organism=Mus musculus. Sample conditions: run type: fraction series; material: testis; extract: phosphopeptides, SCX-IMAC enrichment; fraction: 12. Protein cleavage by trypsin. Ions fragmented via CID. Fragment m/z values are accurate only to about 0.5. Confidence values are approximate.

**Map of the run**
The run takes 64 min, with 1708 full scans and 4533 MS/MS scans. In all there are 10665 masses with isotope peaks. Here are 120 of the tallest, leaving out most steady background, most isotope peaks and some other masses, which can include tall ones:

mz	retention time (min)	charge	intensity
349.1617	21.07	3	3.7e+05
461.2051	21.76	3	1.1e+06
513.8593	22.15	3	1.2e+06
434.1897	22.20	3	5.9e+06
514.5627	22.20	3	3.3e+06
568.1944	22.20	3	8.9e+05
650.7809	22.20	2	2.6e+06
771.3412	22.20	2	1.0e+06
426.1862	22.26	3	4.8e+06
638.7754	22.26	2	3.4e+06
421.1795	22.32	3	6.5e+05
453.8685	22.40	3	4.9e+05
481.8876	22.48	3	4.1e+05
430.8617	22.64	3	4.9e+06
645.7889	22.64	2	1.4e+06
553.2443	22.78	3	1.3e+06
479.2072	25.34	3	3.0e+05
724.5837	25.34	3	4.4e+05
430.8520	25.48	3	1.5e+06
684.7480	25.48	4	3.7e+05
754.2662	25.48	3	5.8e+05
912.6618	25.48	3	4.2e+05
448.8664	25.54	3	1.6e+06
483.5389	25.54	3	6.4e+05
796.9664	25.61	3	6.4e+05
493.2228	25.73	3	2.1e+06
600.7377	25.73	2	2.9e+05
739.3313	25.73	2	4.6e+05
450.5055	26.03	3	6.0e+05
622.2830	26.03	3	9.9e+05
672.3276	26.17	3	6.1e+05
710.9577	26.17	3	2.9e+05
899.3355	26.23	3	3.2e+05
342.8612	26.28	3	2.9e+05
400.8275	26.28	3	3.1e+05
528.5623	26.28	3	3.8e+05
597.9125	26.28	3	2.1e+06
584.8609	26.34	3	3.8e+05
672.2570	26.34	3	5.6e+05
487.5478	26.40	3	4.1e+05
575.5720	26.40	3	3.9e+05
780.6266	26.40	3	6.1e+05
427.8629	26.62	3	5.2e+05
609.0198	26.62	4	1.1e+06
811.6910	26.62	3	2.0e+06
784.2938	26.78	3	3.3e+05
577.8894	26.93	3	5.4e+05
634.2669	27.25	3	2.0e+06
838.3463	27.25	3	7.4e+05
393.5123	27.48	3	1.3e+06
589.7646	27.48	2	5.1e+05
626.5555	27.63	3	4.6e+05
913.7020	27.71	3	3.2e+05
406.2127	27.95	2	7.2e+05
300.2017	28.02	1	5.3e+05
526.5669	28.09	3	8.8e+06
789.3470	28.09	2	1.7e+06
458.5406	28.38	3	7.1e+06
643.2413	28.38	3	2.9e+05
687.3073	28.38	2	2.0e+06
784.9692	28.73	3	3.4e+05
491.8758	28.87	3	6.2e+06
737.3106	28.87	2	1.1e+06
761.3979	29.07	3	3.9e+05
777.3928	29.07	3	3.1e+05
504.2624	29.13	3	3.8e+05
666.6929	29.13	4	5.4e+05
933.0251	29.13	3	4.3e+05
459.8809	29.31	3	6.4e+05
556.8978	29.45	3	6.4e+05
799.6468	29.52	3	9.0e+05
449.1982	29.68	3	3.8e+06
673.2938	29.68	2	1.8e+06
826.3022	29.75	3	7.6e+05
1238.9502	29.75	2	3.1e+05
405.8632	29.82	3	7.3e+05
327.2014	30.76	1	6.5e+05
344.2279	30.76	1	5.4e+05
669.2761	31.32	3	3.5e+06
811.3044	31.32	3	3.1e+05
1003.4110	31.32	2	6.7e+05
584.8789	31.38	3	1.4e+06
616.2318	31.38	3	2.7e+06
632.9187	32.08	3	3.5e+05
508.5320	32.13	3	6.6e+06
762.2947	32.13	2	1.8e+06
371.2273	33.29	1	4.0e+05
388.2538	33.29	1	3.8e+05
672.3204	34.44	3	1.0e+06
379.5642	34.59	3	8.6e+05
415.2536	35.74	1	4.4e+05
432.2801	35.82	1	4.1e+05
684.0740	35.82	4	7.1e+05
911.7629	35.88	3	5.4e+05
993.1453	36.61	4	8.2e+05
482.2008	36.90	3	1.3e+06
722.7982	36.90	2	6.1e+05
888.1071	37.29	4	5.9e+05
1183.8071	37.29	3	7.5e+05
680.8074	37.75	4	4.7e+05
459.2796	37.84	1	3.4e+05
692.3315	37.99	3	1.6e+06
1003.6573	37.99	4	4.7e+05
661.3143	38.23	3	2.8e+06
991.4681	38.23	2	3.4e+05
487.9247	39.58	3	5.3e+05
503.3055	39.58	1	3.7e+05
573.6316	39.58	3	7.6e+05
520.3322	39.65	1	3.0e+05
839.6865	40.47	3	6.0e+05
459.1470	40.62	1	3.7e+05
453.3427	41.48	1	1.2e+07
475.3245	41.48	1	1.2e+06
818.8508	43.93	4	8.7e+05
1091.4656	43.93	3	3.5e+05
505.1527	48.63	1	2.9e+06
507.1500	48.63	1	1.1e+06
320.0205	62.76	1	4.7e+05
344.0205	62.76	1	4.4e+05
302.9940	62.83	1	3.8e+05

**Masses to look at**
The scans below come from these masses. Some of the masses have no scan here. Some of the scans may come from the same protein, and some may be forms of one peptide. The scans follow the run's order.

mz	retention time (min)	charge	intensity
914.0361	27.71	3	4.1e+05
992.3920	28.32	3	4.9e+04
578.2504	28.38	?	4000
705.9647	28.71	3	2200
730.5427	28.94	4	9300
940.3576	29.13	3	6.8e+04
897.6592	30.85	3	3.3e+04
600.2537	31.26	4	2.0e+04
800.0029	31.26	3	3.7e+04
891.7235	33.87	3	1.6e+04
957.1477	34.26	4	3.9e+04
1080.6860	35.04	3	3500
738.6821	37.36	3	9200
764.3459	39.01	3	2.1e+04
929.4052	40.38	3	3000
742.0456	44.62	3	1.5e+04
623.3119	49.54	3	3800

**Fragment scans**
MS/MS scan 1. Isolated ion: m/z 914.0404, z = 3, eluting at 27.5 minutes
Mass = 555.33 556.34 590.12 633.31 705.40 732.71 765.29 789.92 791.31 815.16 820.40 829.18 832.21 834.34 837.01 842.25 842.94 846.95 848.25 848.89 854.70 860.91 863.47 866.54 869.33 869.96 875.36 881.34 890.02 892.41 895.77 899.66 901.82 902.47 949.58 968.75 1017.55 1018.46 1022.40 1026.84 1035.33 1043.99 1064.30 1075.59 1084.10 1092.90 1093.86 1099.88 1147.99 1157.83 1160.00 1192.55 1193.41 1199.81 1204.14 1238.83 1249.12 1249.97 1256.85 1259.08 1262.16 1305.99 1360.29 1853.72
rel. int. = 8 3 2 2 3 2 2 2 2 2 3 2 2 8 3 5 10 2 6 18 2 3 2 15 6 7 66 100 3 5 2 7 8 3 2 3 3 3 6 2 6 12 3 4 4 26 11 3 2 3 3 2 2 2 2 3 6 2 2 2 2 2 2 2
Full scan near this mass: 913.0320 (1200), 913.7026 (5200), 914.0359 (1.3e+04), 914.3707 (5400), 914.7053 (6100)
Assigned peaks:
705.40 → y(6)+
820.40 → y(7)+
1064.30 → y(9)+
1193.41 → y(10)+
1360.29 → y(11)+
1092.90 → y(19)++
1249.12 → y(22)++
555.33 → b(5)+
895.77 → b(16)++
1075.59 → b(19)++
1204.14 → b(21)++
732.71 → y(13)-H3PO4++
866.54 → y(15)-H3PO4++
1035.33 → y(18)-H2O++
1043.99 → y(19)-H3PO4++
1147.99 → y(20)-H2O++
846.95 → b(16)-H3PO4++
968.75 → b(18)-H3PO4++
881.34 → p-H3PO4+++
556.34 → b(5)+ M+1
Best match: KNLAKPGVTS(ph)TSDS(ph)EDEDDQEGEK via the M+1 peak
Probability: 0.40
Other possibilities: KNLAKPGVTS(ph)TS(ph)DSEDEDDQEGEK via the M+1 peak (confidence 0.20); KNLAKPGVT(ph)STSDS(ph)EDEDDQEGEK via the M+1 peak (confidence 0.10); KNLAKPGVTST(ph)SDS(ph)EDEDDQEGEK via the M+1 peak (confidence 0.10); other (confidence 0.20)
Too few site-determining ions to place the modification firmly.

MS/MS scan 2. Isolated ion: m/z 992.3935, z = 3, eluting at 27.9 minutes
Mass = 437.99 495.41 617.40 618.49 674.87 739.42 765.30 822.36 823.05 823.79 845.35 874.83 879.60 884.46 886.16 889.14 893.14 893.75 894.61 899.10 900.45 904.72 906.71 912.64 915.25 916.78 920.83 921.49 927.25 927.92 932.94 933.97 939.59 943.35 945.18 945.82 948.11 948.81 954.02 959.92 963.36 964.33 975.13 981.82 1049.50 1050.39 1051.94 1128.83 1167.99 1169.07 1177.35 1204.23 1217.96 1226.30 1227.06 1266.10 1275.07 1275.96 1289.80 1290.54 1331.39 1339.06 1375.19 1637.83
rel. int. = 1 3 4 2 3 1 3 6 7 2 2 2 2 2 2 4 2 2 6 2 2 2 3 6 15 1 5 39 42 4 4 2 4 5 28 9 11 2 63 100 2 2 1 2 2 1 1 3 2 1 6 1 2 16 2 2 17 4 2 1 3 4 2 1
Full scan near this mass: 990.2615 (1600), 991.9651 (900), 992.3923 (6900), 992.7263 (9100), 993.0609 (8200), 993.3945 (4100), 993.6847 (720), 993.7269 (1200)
Assigned peaks:
495.41 → y(8)++
674.87 → y(11)++
1275.07 → y(21)++
1339.06 → y(22)++
893.14 → y(22)+++
1049.50 → b(10)+
1331.39 → b(12)+
915.25 → y(15)-H3PO4++
1177.35 → y(20)-H3PO4++
765.30 → b(14)-H3PO4++
927.25 → b(16)-H2O++
945.18 → b(17)-H3PO4++
1226.30 → y(20)++ or y(21)-H3PO4++
959.92 → p-H3PO4+++
1050.39 → b(10)+ M+1
Best match: NLAKPGVTS(ph)TS(ph)DS(ph)EDEDDQEGEKKR
Probability: 0.30
Other possibilities: NLAKPGVT(ph)STS(ph)DS(ph)EDEDDQEGEKKR (confidence 0.20); NLAKPGVTST(ph)S(ph)DS(ph)EDEDDQEGEKKR (confidence 0.10); NLAKPGVT(ph)S(ph)TSDS(ph)EDEDDQEGEKKR (confidence 0.10); other (confidence 0.30)
Too few site-determining ions to place the modification firmly.

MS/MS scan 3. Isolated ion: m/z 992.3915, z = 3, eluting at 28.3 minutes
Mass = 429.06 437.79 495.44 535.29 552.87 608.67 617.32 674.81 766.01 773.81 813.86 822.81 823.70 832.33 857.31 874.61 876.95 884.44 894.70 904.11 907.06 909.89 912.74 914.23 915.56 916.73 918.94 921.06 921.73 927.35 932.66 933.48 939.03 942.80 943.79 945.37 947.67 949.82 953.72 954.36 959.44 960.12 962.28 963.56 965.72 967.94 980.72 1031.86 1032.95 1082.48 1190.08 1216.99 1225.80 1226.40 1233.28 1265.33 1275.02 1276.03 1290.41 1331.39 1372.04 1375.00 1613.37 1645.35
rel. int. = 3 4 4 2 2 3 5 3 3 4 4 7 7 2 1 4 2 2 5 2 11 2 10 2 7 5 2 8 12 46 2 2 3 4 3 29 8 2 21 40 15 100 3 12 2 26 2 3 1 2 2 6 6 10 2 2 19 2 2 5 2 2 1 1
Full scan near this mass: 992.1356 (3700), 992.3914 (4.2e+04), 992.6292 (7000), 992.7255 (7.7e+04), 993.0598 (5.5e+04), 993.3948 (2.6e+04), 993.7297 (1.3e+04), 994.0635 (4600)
Assigned peaks:
874.61 → y(7)+
437.79 → y(7)++
495.44 → y(8)++
552.87 → y(9)++
674.81 → y(11)++
963.56 → y(15)++
1226.40 → y(20)++
1275.02 → y(21)++
954.36 → y(24)+++
608.67 → b(11)++
1331.39 → b(12)+
773.81 → y(13)-H3PO4++
813.86 → y(13)-H2O++
921.73 → y(24)-H3PO4+++
927.35 → b(16)-H2O++
960.12 → p-H3PO4+++
Best match: NLAKPGVTS(ph)TS(ph)DS(ph)EDEDDQEGEKKR
Probability: 0.30
Other possibilities: NLAKPGVTS(ph)T(ph)SDS(ph)EDEDDQEGEKKR (confidence 0.15); NLAKPGVT(ph)STS(ph)DS(ph)EDEDDQEGEKKR (confidence 0.15); NLAKPGVT(ph)S(ph)TSDS(ph)EDEDDQEGEKKR (confidence 0.15); other (confidence 0.25)
Too few site-determining ions to place the modification firmly.

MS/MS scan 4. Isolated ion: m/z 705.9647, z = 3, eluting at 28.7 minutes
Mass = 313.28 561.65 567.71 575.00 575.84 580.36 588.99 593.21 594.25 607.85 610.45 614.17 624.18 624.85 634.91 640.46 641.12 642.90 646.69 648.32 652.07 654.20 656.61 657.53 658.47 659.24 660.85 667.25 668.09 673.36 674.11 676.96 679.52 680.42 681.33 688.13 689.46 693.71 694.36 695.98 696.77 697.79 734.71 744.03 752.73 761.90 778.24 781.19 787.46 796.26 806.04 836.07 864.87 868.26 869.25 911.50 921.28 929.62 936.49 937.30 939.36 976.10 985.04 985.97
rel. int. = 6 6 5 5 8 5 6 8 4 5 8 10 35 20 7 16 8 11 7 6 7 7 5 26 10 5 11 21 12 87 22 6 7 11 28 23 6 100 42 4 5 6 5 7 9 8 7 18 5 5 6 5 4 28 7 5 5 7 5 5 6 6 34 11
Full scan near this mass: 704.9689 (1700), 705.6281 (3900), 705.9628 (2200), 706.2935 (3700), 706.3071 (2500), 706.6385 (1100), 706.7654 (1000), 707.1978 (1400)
Assigned peaks:
593.21 → y(5)+
680.42 → y(6)+
781.19 → y(7)+
868.26 → y(8)+
939.36 → y(9)+
676.96 → b(6)+
806.04 → b(7)+
624.18 → b(11)++
761.90 → b(14)++
614.17 → b(17)+++
985.04 → b(18)++
752.73 → b(14)-H2O++
673.36 → p-H3PO4+++
869.25 → y(8)+ M+1
Best match: DGHAT(ph)DEEKLASTSSC(cam)AQK via the M+1 peak
Probability: 0.98

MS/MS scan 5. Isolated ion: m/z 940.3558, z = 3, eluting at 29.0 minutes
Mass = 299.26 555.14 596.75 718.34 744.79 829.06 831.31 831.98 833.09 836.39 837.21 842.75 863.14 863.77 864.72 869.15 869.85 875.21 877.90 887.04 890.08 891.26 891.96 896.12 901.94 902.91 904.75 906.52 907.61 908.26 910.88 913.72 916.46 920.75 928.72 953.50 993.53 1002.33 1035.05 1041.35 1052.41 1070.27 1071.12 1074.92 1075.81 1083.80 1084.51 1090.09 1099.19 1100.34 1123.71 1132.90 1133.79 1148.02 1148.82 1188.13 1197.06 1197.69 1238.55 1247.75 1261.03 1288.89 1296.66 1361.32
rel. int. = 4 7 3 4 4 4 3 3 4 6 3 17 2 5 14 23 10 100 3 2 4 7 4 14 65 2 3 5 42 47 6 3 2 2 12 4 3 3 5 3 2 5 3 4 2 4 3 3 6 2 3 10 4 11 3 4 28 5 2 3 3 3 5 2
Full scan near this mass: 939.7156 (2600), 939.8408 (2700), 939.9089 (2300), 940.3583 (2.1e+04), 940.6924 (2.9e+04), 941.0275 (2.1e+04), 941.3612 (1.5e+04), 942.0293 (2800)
Assigned peaks:
718.34 → y(6)+
744.79 → y(12)++
1197.06 → y(20)++
1261.03 → y(21)++
1296.66 → y(22)++
864.72 → y(22)+++
299.26 → b(3)+
1148.02 → y(20)-H3PO4++
869.85 → y(23)-H3PO4+++
1002.33 → b(18)-H3PO4++
907.61 → p-H3PO4+++
Best match: NLAKPGVTS(ph)TS(ph)DS(ph)EDEDDQEGEKK
Probability: 0.35
Other possibilities: NLAKPGVT(ph)STS(ph)DS(ph)EDEDDQEGEKK (confidence 0.15); NLAKPGVT(ph)S(ph)TSDS(ph)EDEDDQEGEKK (confidence 0.15); NLAKPGVTS(ph)T(ph)SDS(ph)EDEDDQEGEKK (confidence 0.10); other (confidence 0.25)
Too few site-determining ions to place the modification firmly.

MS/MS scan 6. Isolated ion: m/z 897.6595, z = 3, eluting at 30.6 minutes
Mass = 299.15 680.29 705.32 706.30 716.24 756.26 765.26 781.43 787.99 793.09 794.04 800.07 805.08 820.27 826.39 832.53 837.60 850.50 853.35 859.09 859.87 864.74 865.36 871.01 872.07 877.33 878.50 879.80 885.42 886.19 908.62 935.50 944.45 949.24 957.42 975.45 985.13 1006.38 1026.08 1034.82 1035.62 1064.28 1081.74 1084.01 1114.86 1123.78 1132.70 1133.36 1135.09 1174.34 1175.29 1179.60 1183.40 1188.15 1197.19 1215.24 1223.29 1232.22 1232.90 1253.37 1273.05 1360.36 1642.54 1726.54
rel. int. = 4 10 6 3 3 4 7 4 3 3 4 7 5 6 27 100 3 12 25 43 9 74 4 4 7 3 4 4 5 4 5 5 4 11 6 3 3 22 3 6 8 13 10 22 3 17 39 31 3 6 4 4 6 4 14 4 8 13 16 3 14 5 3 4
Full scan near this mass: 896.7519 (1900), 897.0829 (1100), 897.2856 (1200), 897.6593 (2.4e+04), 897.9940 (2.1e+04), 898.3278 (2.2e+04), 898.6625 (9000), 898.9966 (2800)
Assigned peaks:
705.32 → y(6)+
820.27 → y(7)+
949.24 → y(8)+
1064.28 → y(9)+
1360.36 → y(11)+
1642.54 → y(13)+
1006.38 → y(16)++
1132.70 → y(19)++
1197.19 → y(20)++
1232.90 → y(21)++
299.15 → b(3)+
680.29 → b(7)+
781.43 → b(8)+
1273.05 → b(22)++
957.42 → y(16)-H3PO4++
1035.62 → y(18)-H3PO4++
1123.78 → y(19)-H2O++
1183.40 → y(21)-H3PO4++
1223.29 → y(21)-H2O++
850.50 → b(9)-H3PO4+
765.26 → b(14)-H3PO4++
1084.01 → y(19)-H3PO4++ or y(18)++
864.74 → p-H3PO4+++
706.30 → y(6)+ M+1
Best match: NLAKPGVTS(ph)TS(ph)DS(ph)EDEDDQEGEK
Probability: 0.30
Other possibilities: NLAKPGVTS(ph)T(ph)S(ph)DSEDEDDQEGEK (confidence 0.25); NLAKPGVTST(ph)S(ph)DS(ph)EDEDDQEGEK (confidence 0.15); NLAKPGVTS(ph)T(ph)SDS(ph)EDEDDQEGEK (confidence 0.10); other (confidence 0.20)
Too few site-determining ions to place the modification firmly.

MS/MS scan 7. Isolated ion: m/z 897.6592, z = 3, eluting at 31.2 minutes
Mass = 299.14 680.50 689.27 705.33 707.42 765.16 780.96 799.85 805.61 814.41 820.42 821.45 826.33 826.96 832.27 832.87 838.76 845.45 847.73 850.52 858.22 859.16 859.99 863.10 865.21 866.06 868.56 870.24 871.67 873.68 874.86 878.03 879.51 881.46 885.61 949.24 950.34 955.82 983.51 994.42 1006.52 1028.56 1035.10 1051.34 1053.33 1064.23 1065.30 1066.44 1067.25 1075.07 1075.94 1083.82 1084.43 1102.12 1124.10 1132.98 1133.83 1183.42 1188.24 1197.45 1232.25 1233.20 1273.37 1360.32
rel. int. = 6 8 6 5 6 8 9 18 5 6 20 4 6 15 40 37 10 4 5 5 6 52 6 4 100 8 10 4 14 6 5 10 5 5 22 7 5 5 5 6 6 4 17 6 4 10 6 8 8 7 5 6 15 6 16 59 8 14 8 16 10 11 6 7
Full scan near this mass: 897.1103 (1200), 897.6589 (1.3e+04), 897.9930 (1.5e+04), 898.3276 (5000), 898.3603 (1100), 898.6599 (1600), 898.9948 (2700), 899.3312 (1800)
Assigned peaks:
705.33 → y(6)+
820.42 → y(7)+
955.82 → y(15)++
1006.52 → y(16)++
1084.43 → y(18)++
1132.98 → y(19)++
1232.25 → y(21)++
299.14 → b(3)+
680.50 → b(7)+
868.56 → b(9)+
814.41 → b(14)++
871.67 → b(15)++
1051.34 → b(18)++
689.27 → y(12)-H3PO4++
1124.10 → y(19)-H2O++
1183.42 → y(21)-H3PO4++
850.52 → b(9)-H2O+
1066.44 → b(19)-H3PO4++
865.21 → p-H3PO4+++
821.45 → y(7)+ M+1
Best match: NLAKPGVTST(ph)S(ph)DS(ph)EDEDDQEGEK
Probability: 0.40
Other possibilities: NLAKPGVTS(ph)TS(ph)DS(ph)EDEDDQEGEK (confidence 0.30); NLAKPGVTS(ph)T(ph)SDS(ph)EDEDDQEGEK (confidence 0.10); NLAKPGVT(ph)STS(ph)DS(ph)EDEDDQEGEK (confidence 0.05); other (confidence 0.15)
Too few site-determining ions to place the modification firmly.

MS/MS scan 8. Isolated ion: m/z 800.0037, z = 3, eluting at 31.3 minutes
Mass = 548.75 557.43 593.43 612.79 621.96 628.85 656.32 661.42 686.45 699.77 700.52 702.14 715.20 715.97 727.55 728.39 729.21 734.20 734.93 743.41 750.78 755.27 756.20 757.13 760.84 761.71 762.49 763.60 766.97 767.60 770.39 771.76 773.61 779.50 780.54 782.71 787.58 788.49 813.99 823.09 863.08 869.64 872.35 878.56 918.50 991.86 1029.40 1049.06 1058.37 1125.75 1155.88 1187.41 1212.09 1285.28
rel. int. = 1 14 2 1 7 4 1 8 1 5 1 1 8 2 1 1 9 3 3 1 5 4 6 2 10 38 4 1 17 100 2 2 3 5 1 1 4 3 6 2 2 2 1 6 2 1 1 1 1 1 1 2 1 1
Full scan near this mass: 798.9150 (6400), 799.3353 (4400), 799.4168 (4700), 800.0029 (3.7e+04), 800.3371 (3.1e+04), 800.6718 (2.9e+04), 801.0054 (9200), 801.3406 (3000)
Assigned peaks:
557.43 → y(12)++
621.96 → y(13)++
715.20 → y(15)++
779.50 → y(16)++
661.42 → y(19)+++
699.77 → y(20)+++
761.71 → y(21)+++
878.56 → y(18)-H3PO4++
918.50 → y(18)-H2O++
729.21 → y(21)-H3PO4+++
767.60 → p-H3PO4+++
Best match: DWDKES(ph)EGEEPAGGRAEAAASR
Probability: 0.98

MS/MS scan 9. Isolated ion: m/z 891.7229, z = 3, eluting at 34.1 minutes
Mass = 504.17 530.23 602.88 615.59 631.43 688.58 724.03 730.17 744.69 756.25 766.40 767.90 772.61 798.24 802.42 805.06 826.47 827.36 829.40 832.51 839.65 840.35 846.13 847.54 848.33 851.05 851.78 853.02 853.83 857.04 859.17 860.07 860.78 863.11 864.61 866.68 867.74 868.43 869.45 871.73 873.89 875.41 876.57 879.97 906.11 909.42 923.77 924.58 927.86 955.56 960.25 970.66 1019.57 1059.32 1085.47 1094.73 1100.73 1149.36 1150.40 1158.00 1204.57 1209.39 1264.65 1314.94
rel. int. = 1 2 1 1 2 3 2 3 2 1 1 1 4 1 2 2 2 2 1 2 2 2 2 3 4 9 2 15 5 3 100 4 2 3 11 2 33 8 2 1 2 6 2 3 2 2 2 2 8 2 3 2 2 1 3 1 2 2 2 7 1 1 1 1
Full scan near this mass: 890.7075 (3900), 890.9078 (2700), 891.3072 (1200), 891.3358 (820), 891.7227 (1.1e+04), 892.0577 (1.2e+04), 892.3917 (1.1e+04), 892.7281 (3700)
Assigned peaks:
960.25 → y(9)+
631.43 → y(12)++
1085.47 → y(20)++
1149.36 → y(21)++
875.41 → b(7)+
1158.00 → y(22)-H3PO4++
848.33 → b(15)-H2O++
851.05 → y(16)++ or y(17)-H3PO4++
859.17 → p-H3PO4+++
876.57 → b(7)+ M+1
Best match: FIDKDQQPS(ph)GSEGEDDDAEAALKK
Probability: 0.80
Other possibilities: FIDKDQQPSGS(ph)EGEDDDAEAALKK (confidence 0.15)
Too few site-determining ions to place the modification firmly.

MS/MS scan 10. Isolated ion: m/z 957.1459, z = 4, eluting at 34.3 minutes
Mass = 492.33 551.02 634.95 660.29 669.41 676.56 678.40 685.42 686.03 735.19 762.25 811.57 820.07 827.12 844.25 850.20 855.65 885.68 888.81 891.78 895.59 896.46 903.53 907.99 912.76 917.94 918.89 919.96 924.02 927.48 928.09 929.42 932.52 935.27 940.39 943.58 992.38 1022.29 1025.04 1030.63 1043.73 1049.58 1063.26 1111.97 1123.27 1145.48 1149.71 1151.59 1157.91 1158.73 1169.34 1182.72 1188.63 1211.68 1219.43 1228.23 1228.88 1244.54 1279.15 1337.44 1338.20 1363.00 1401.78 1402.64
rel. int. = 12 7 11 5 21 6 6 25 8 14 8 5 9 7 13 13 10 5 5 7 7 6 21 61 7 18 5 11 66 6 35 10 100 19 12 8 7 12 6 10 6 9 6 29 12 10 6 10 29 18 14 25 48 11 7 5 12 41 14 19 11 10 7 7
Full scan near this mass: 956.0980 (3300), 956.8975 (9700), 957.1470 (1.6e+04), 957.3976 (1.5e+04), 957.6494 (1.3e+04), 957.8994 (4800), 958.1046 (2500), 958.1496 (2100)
Assigned peaks:
735.19 → y(7)+
850.20 → y(8)+
1022.29 → y(10)+
1337.44 → y(13)+
1228.88 → y(23)++
1279.15 → y(24)++
1363.00 → y(26)++
660.29 → b(6)+
844.25 → b(8)+
634.95 → b(12)++
685.42 → b(13)++
820.07 → b(16)++
855.65 → b(17)++
919.96 → b(18)++
1151.59 → b(21)++
1244.54 → b(23)++
935.27 → b(26)+++
1111.97 → b(32)+++
1145.48 → b(33)+++
1188.63 → b(34)+++
1219.43 → y(23)-H2O++
669.41 → b(19)+++ or y(13)++
932.52 → p-H3PO4++++
Best match: RLSESSALKQPATPTAAES(ph)S(ph)EGEGEEGDDGGETESR via the M+1 peak
Probability: 0.70
Other possibilities: RLSESSALKQPAT(ph)PTAAES(ph)SEGEGEEGDDGGETESR via the M+1 peak (confidence 0.05); RLSESSALKQPATPT(ph)AAES(ph)SEGEGEEGDDGGETESR via the M+1 peak (confidence 0.05); other (confidence 0.20)
Too few site-determining ions to place the modification firmly.

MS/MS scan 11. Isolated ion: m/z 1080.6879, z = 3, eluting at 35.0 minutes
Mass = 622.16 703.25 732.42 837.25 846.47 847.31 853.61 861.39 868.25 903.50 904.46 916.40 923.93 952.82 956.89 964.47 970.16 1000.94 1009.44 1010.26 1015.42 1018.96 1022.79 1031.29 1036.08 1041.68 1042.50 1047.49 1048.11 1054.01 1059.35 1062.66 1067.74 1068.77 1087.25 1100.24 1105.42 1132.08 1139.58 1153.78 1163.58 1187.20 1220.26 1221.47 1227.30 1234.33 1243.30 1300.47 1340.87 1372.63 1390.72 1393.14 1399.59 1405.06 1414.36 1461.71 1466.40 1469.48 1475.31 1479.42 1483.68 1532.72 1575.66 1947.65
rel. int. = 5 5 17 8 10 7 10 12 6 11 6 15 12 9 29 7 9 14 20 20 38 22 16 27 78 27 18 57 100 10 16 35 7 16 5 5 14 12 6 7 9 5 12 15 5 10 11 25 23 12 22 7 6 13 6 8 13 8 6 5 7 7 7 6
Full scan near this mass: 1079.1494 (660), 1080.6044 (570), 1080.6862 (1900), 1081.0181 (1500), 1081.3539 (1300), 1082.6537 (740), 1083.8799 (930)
Assigned peaks:
732.42 → y(6)+
861.39 → y(7)+
1105.42 → y(9)+
1300.47 → y(21)++
916.40 → y(22)+++
952.82 → b(15)++
1067.74 → b(17)++
1340.87 → b(22)++
1405.06 → b(23)++
622.16 → b(5)-H2O+
846.47 → b(14)-H3PO4++
1234.33 → b(21)-H3PO4++
1018.96 → b(17)-H3PO4++ or y(25)-H2O+++
1220.26 → y(10)+ or y(20)++
1048.11 → p-H3PO4+++
Best match: S(ph)S(ph)GTFC(cam)YC(cam)HPDSETDDDEDEGDEQQR via the M+1 peak
Probability: 0.40
Other possibilities: S(ph)SGTFC(cam)YC(cam)HPDS(ph)ETDDDEDEGDEQQR via the M+1 peak (confidence 0.10); S(ph)SGT(ph)FC(cam)YC(cam)HPDSETDDDEDEGDEQQR via the M+1 peak (confidence 0.05); S(ph)SGTFC(cam)YC(cam)HPDSET(ph)DDDEDEGDEQQR via the M+1 peak (confidence 0.05); other (confidence 0.40)
Too few site-determining ions to place the modification firmly.

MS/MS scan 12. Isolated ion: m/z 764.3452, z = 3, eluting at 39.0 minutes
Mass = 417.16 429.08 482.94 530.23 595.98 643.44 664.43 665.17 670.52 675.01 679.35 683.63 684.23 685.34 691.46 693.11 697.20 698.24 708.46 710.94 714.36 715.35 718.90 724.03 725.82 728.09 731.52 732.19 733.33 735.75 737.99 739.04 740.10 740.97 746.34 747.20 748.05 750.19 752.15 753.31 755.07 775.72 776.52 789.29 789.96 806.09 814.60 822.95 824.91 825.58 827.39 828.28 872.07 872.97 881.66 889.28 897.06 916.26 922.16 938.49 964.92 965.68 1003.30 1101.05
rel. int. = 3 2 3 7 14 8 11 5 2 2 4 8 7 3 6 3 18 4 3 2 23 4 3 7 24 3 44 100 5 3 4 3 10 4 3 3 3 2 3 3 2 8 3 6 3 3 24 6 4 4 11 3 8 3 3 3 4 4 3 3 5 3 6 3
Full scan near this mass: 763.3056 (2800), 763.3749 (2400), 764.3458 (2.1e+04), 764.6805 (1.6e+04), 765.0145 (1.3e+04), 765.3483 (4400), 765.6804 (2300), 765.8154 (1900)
Assigned peaks:
417.16 → y(3)+
530.23 → y(4)+
643.44 → y(5)+
714.36 → y(6)+
827.39 → y(7)+
595.98 → y(10)++
814.60 → y(14)++
697.20 → y(18)+++
1003.30 → b(10)-H3PO4+
740.10 → b(14)-H3PO4++
732.19 → p-H3PO4+++
715.35 → y(6)+ M+1
828.28 → y(7)+ M+1
Best match: SDC(cam)SVDGGRS(ph)PEHIAILQNR
Probability: 0.99

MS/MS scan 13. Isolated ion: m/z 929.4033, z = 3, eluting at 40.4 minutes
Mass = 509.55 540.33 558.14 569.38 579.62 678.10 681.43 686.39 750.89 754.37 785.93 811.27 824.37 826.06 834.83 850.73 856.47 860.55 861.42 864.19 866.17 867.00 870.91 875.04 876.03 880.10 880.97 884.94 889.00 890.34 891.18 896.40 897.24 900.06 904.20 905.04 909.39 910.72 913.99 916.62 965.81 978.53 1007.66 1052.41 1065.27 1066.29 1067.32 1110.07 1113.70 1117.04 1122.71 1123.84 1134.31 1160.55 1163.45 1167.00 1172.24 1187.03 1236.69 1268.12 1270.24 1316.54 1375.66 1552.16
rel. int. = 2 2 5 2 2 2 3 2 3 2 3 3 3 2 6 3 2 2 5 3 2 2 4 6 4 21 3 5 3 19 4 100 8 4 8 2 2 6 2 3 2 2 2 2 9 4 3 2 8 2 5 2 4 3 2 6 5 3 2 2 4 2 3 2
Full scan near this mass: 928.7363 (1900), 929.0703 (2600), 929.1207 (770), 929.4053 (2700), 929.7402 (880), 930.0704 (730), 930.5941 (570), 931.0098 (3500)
Assigned peaks:
681.43 → y(5)+
686.39 → y(11)++
750.89 → y(12)++
558.14 → b(5)+
754.37 → b(7)+
880.10 → b(15)++
1052.41 → b(18)++
916.62 → y(15)-H3PO4++
1122.71 → y(19)-H3PO4++
540.33 → b(5)-H2O+
1065.27 → y(18)-H3PO4++ or y(17)++
896.40 → p-H3PO4+++
Best match: VSQKDPVTYVS(ph)ETDEDDDFVC(cam)KK via the M+2 peak
Probability: 0.80
Other possibilities: VSQKDPVTY(ph)VSETDEDDDFVC(cam)KK via the M+2 peak (confidence 0.10); VSQKDPVTYVSET(ph)DEDDDFVC(cam)KK via the M+2 peak (confidence 0.05)
Too few site-determining ions to place the modification firmly.

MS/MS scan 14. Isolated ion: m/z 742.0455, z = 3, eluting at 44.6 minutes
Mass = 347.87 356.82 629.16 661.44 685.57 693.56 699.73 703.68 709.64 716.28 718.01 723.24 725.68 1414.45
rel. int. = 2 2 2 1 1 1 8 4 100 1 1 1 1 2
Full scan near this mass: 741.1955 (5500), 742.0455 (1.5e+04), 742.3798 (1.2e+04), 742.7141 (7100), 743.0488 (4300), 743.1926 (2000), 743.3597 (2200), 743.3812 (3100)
Assigned peaks:
356.82 → y(6)-H3PO4++
703.68 → y(19)-NH3+++
699.73 → b(14)-NH3++
709.64 → p-H3PO4+++
Best match: VAAGHELQPLAIVDQRPSS(ph)R
Probability: 0.30
Other possibilities: VAAGHELQPLAIVDQRPS(ph)SR (confidence 0.30); other (confidence 0.40)
Too few site-determining ions to place the modification firmly.

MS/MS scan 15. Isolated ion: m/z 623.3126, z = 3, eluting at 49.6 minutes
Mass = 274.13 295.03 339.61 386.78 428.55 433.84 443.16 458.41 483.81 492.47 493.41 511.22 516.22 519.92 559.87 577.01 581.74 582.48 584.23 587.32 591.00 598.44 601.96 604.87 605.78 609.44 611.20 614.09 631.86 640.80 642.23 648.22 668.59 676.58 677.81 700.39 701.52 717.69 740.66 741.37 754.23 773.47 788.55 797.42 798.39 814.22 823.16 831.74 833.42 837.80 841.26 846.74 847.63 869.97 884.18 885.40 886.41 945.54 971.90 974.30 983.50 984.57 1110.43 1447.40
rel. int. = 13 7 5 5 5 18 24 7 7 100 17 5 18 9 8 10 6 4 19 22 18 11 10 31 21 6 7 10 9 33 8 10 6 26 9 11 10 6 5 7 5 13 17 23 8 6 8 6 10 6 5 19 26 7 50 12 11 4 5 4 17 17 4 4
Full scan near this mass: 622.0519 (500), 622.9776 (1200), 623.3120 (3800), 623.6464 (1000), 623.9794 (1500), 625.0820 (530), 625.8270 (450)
Assigned peaks:
274.13 → y(2)+
516.22 → y(4)+
587.32 → y(5)+
700.39 → y(6)+
886.41 → y(8)+
983.50 → y(9)+
492.47 → y(9)++
642.23 → b(7)+
884.18 → b(9)+
443.16 → b(9)++
519.92 → b(11)++
584.23 → b(12)++
640.80 → b(13)++
676.58 → b(14)++
740.66 → b(15)++
797.42 → b(16)++
846.74 → b(17)++
433.84 → b(9)-H2O++
631.86 → b(13)-H2O++
788.55 → b(16)-H2O++
Best match: GSDHSASLEPGELAELVR via the M+1 peak
Probability: 0.90

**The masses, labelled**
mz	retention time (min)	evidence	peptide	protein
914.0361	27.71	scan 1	KNLAKPGVTS(ph)TSDS(ph)EDEDDQEGEK via the M+1 peak (only a guess)	Psip1, if the peptide is right
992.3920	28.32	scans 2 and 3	NLAKPGVTS(ph)TS(ph)DS(ph)EDEDDQEGEKKR (only a guess)	Psip1, if the peptide is right
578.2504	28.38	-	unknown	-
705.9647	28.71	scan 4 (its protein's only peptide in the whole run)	DGHAT(ph)DEEKLASTSSC(cam)AQK via the M+1 peak	Tacc1 (rests on one peptide)
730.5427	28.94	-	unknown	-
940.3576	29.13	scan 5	NLAKPGVTS(ph)TS(ph)DS(ph)EDEDDQEGEKK (only a guess)	Psip1, if the peptide is right
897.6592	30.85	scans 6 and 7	NLAKPGVTST(ph)S(ph)DS(ph)EDEDDQEGEK (site uncertain)	Psip1
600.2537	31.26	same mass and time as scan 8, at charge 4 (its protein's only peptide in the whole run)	DWDKES(ph)EGEEPAGGRAEAAASR	Rrp15 (rests on one peptide)
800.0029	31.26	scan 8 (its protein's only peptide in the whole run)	DWDKES(ph)EGEEPAGGRAEAAASR	Rrp15 (rests on one peptide)
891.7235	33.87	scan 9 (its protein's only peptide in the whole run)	FIDKDQQPS(ph)GSEGEDDDAEAALKK (site uncertain)	Thumpd1 (rests on one peptide)
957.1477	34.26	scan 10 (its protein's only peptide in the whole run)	RLSESSALKQPATPTAAES(ph)S(ph)EGEGEEGDDGGETESR via the M+1 peak (uncertain)	Wrnip1, if the peptide is right (rests on one peptide)
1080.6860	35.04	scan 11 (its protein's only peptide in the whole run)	S(ph)S(ph)GTFC(cam)YC(cam)HPDSETDDDEDEGDEQQR via the M+1 peak (only a guess)	Gmcl1, if the peptide is right (rests on one peptide)
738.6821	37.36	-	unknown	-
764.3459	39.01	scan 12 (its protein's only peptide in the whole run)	SDC(cam)SVDGGRS(ph)PEHIAILQNR	Cenpf (rests on one peptide)
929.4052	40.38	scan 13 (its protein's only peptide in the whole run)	VSQKDPVTYVS(ph)ETDEDDDFVC(cam)KK via the M+2 peak (site uncertain)	Rfc1 (rests on one peptide)
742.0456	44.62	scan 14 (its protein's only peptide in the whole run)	VAAGHELQPLAIVDQRPSS(ph)R (only a guess)	Gja1, if the peptide is right (rests on one peptide)
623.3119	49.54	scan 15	GSDHSASLEPGELAELVR via the M+1 peak	-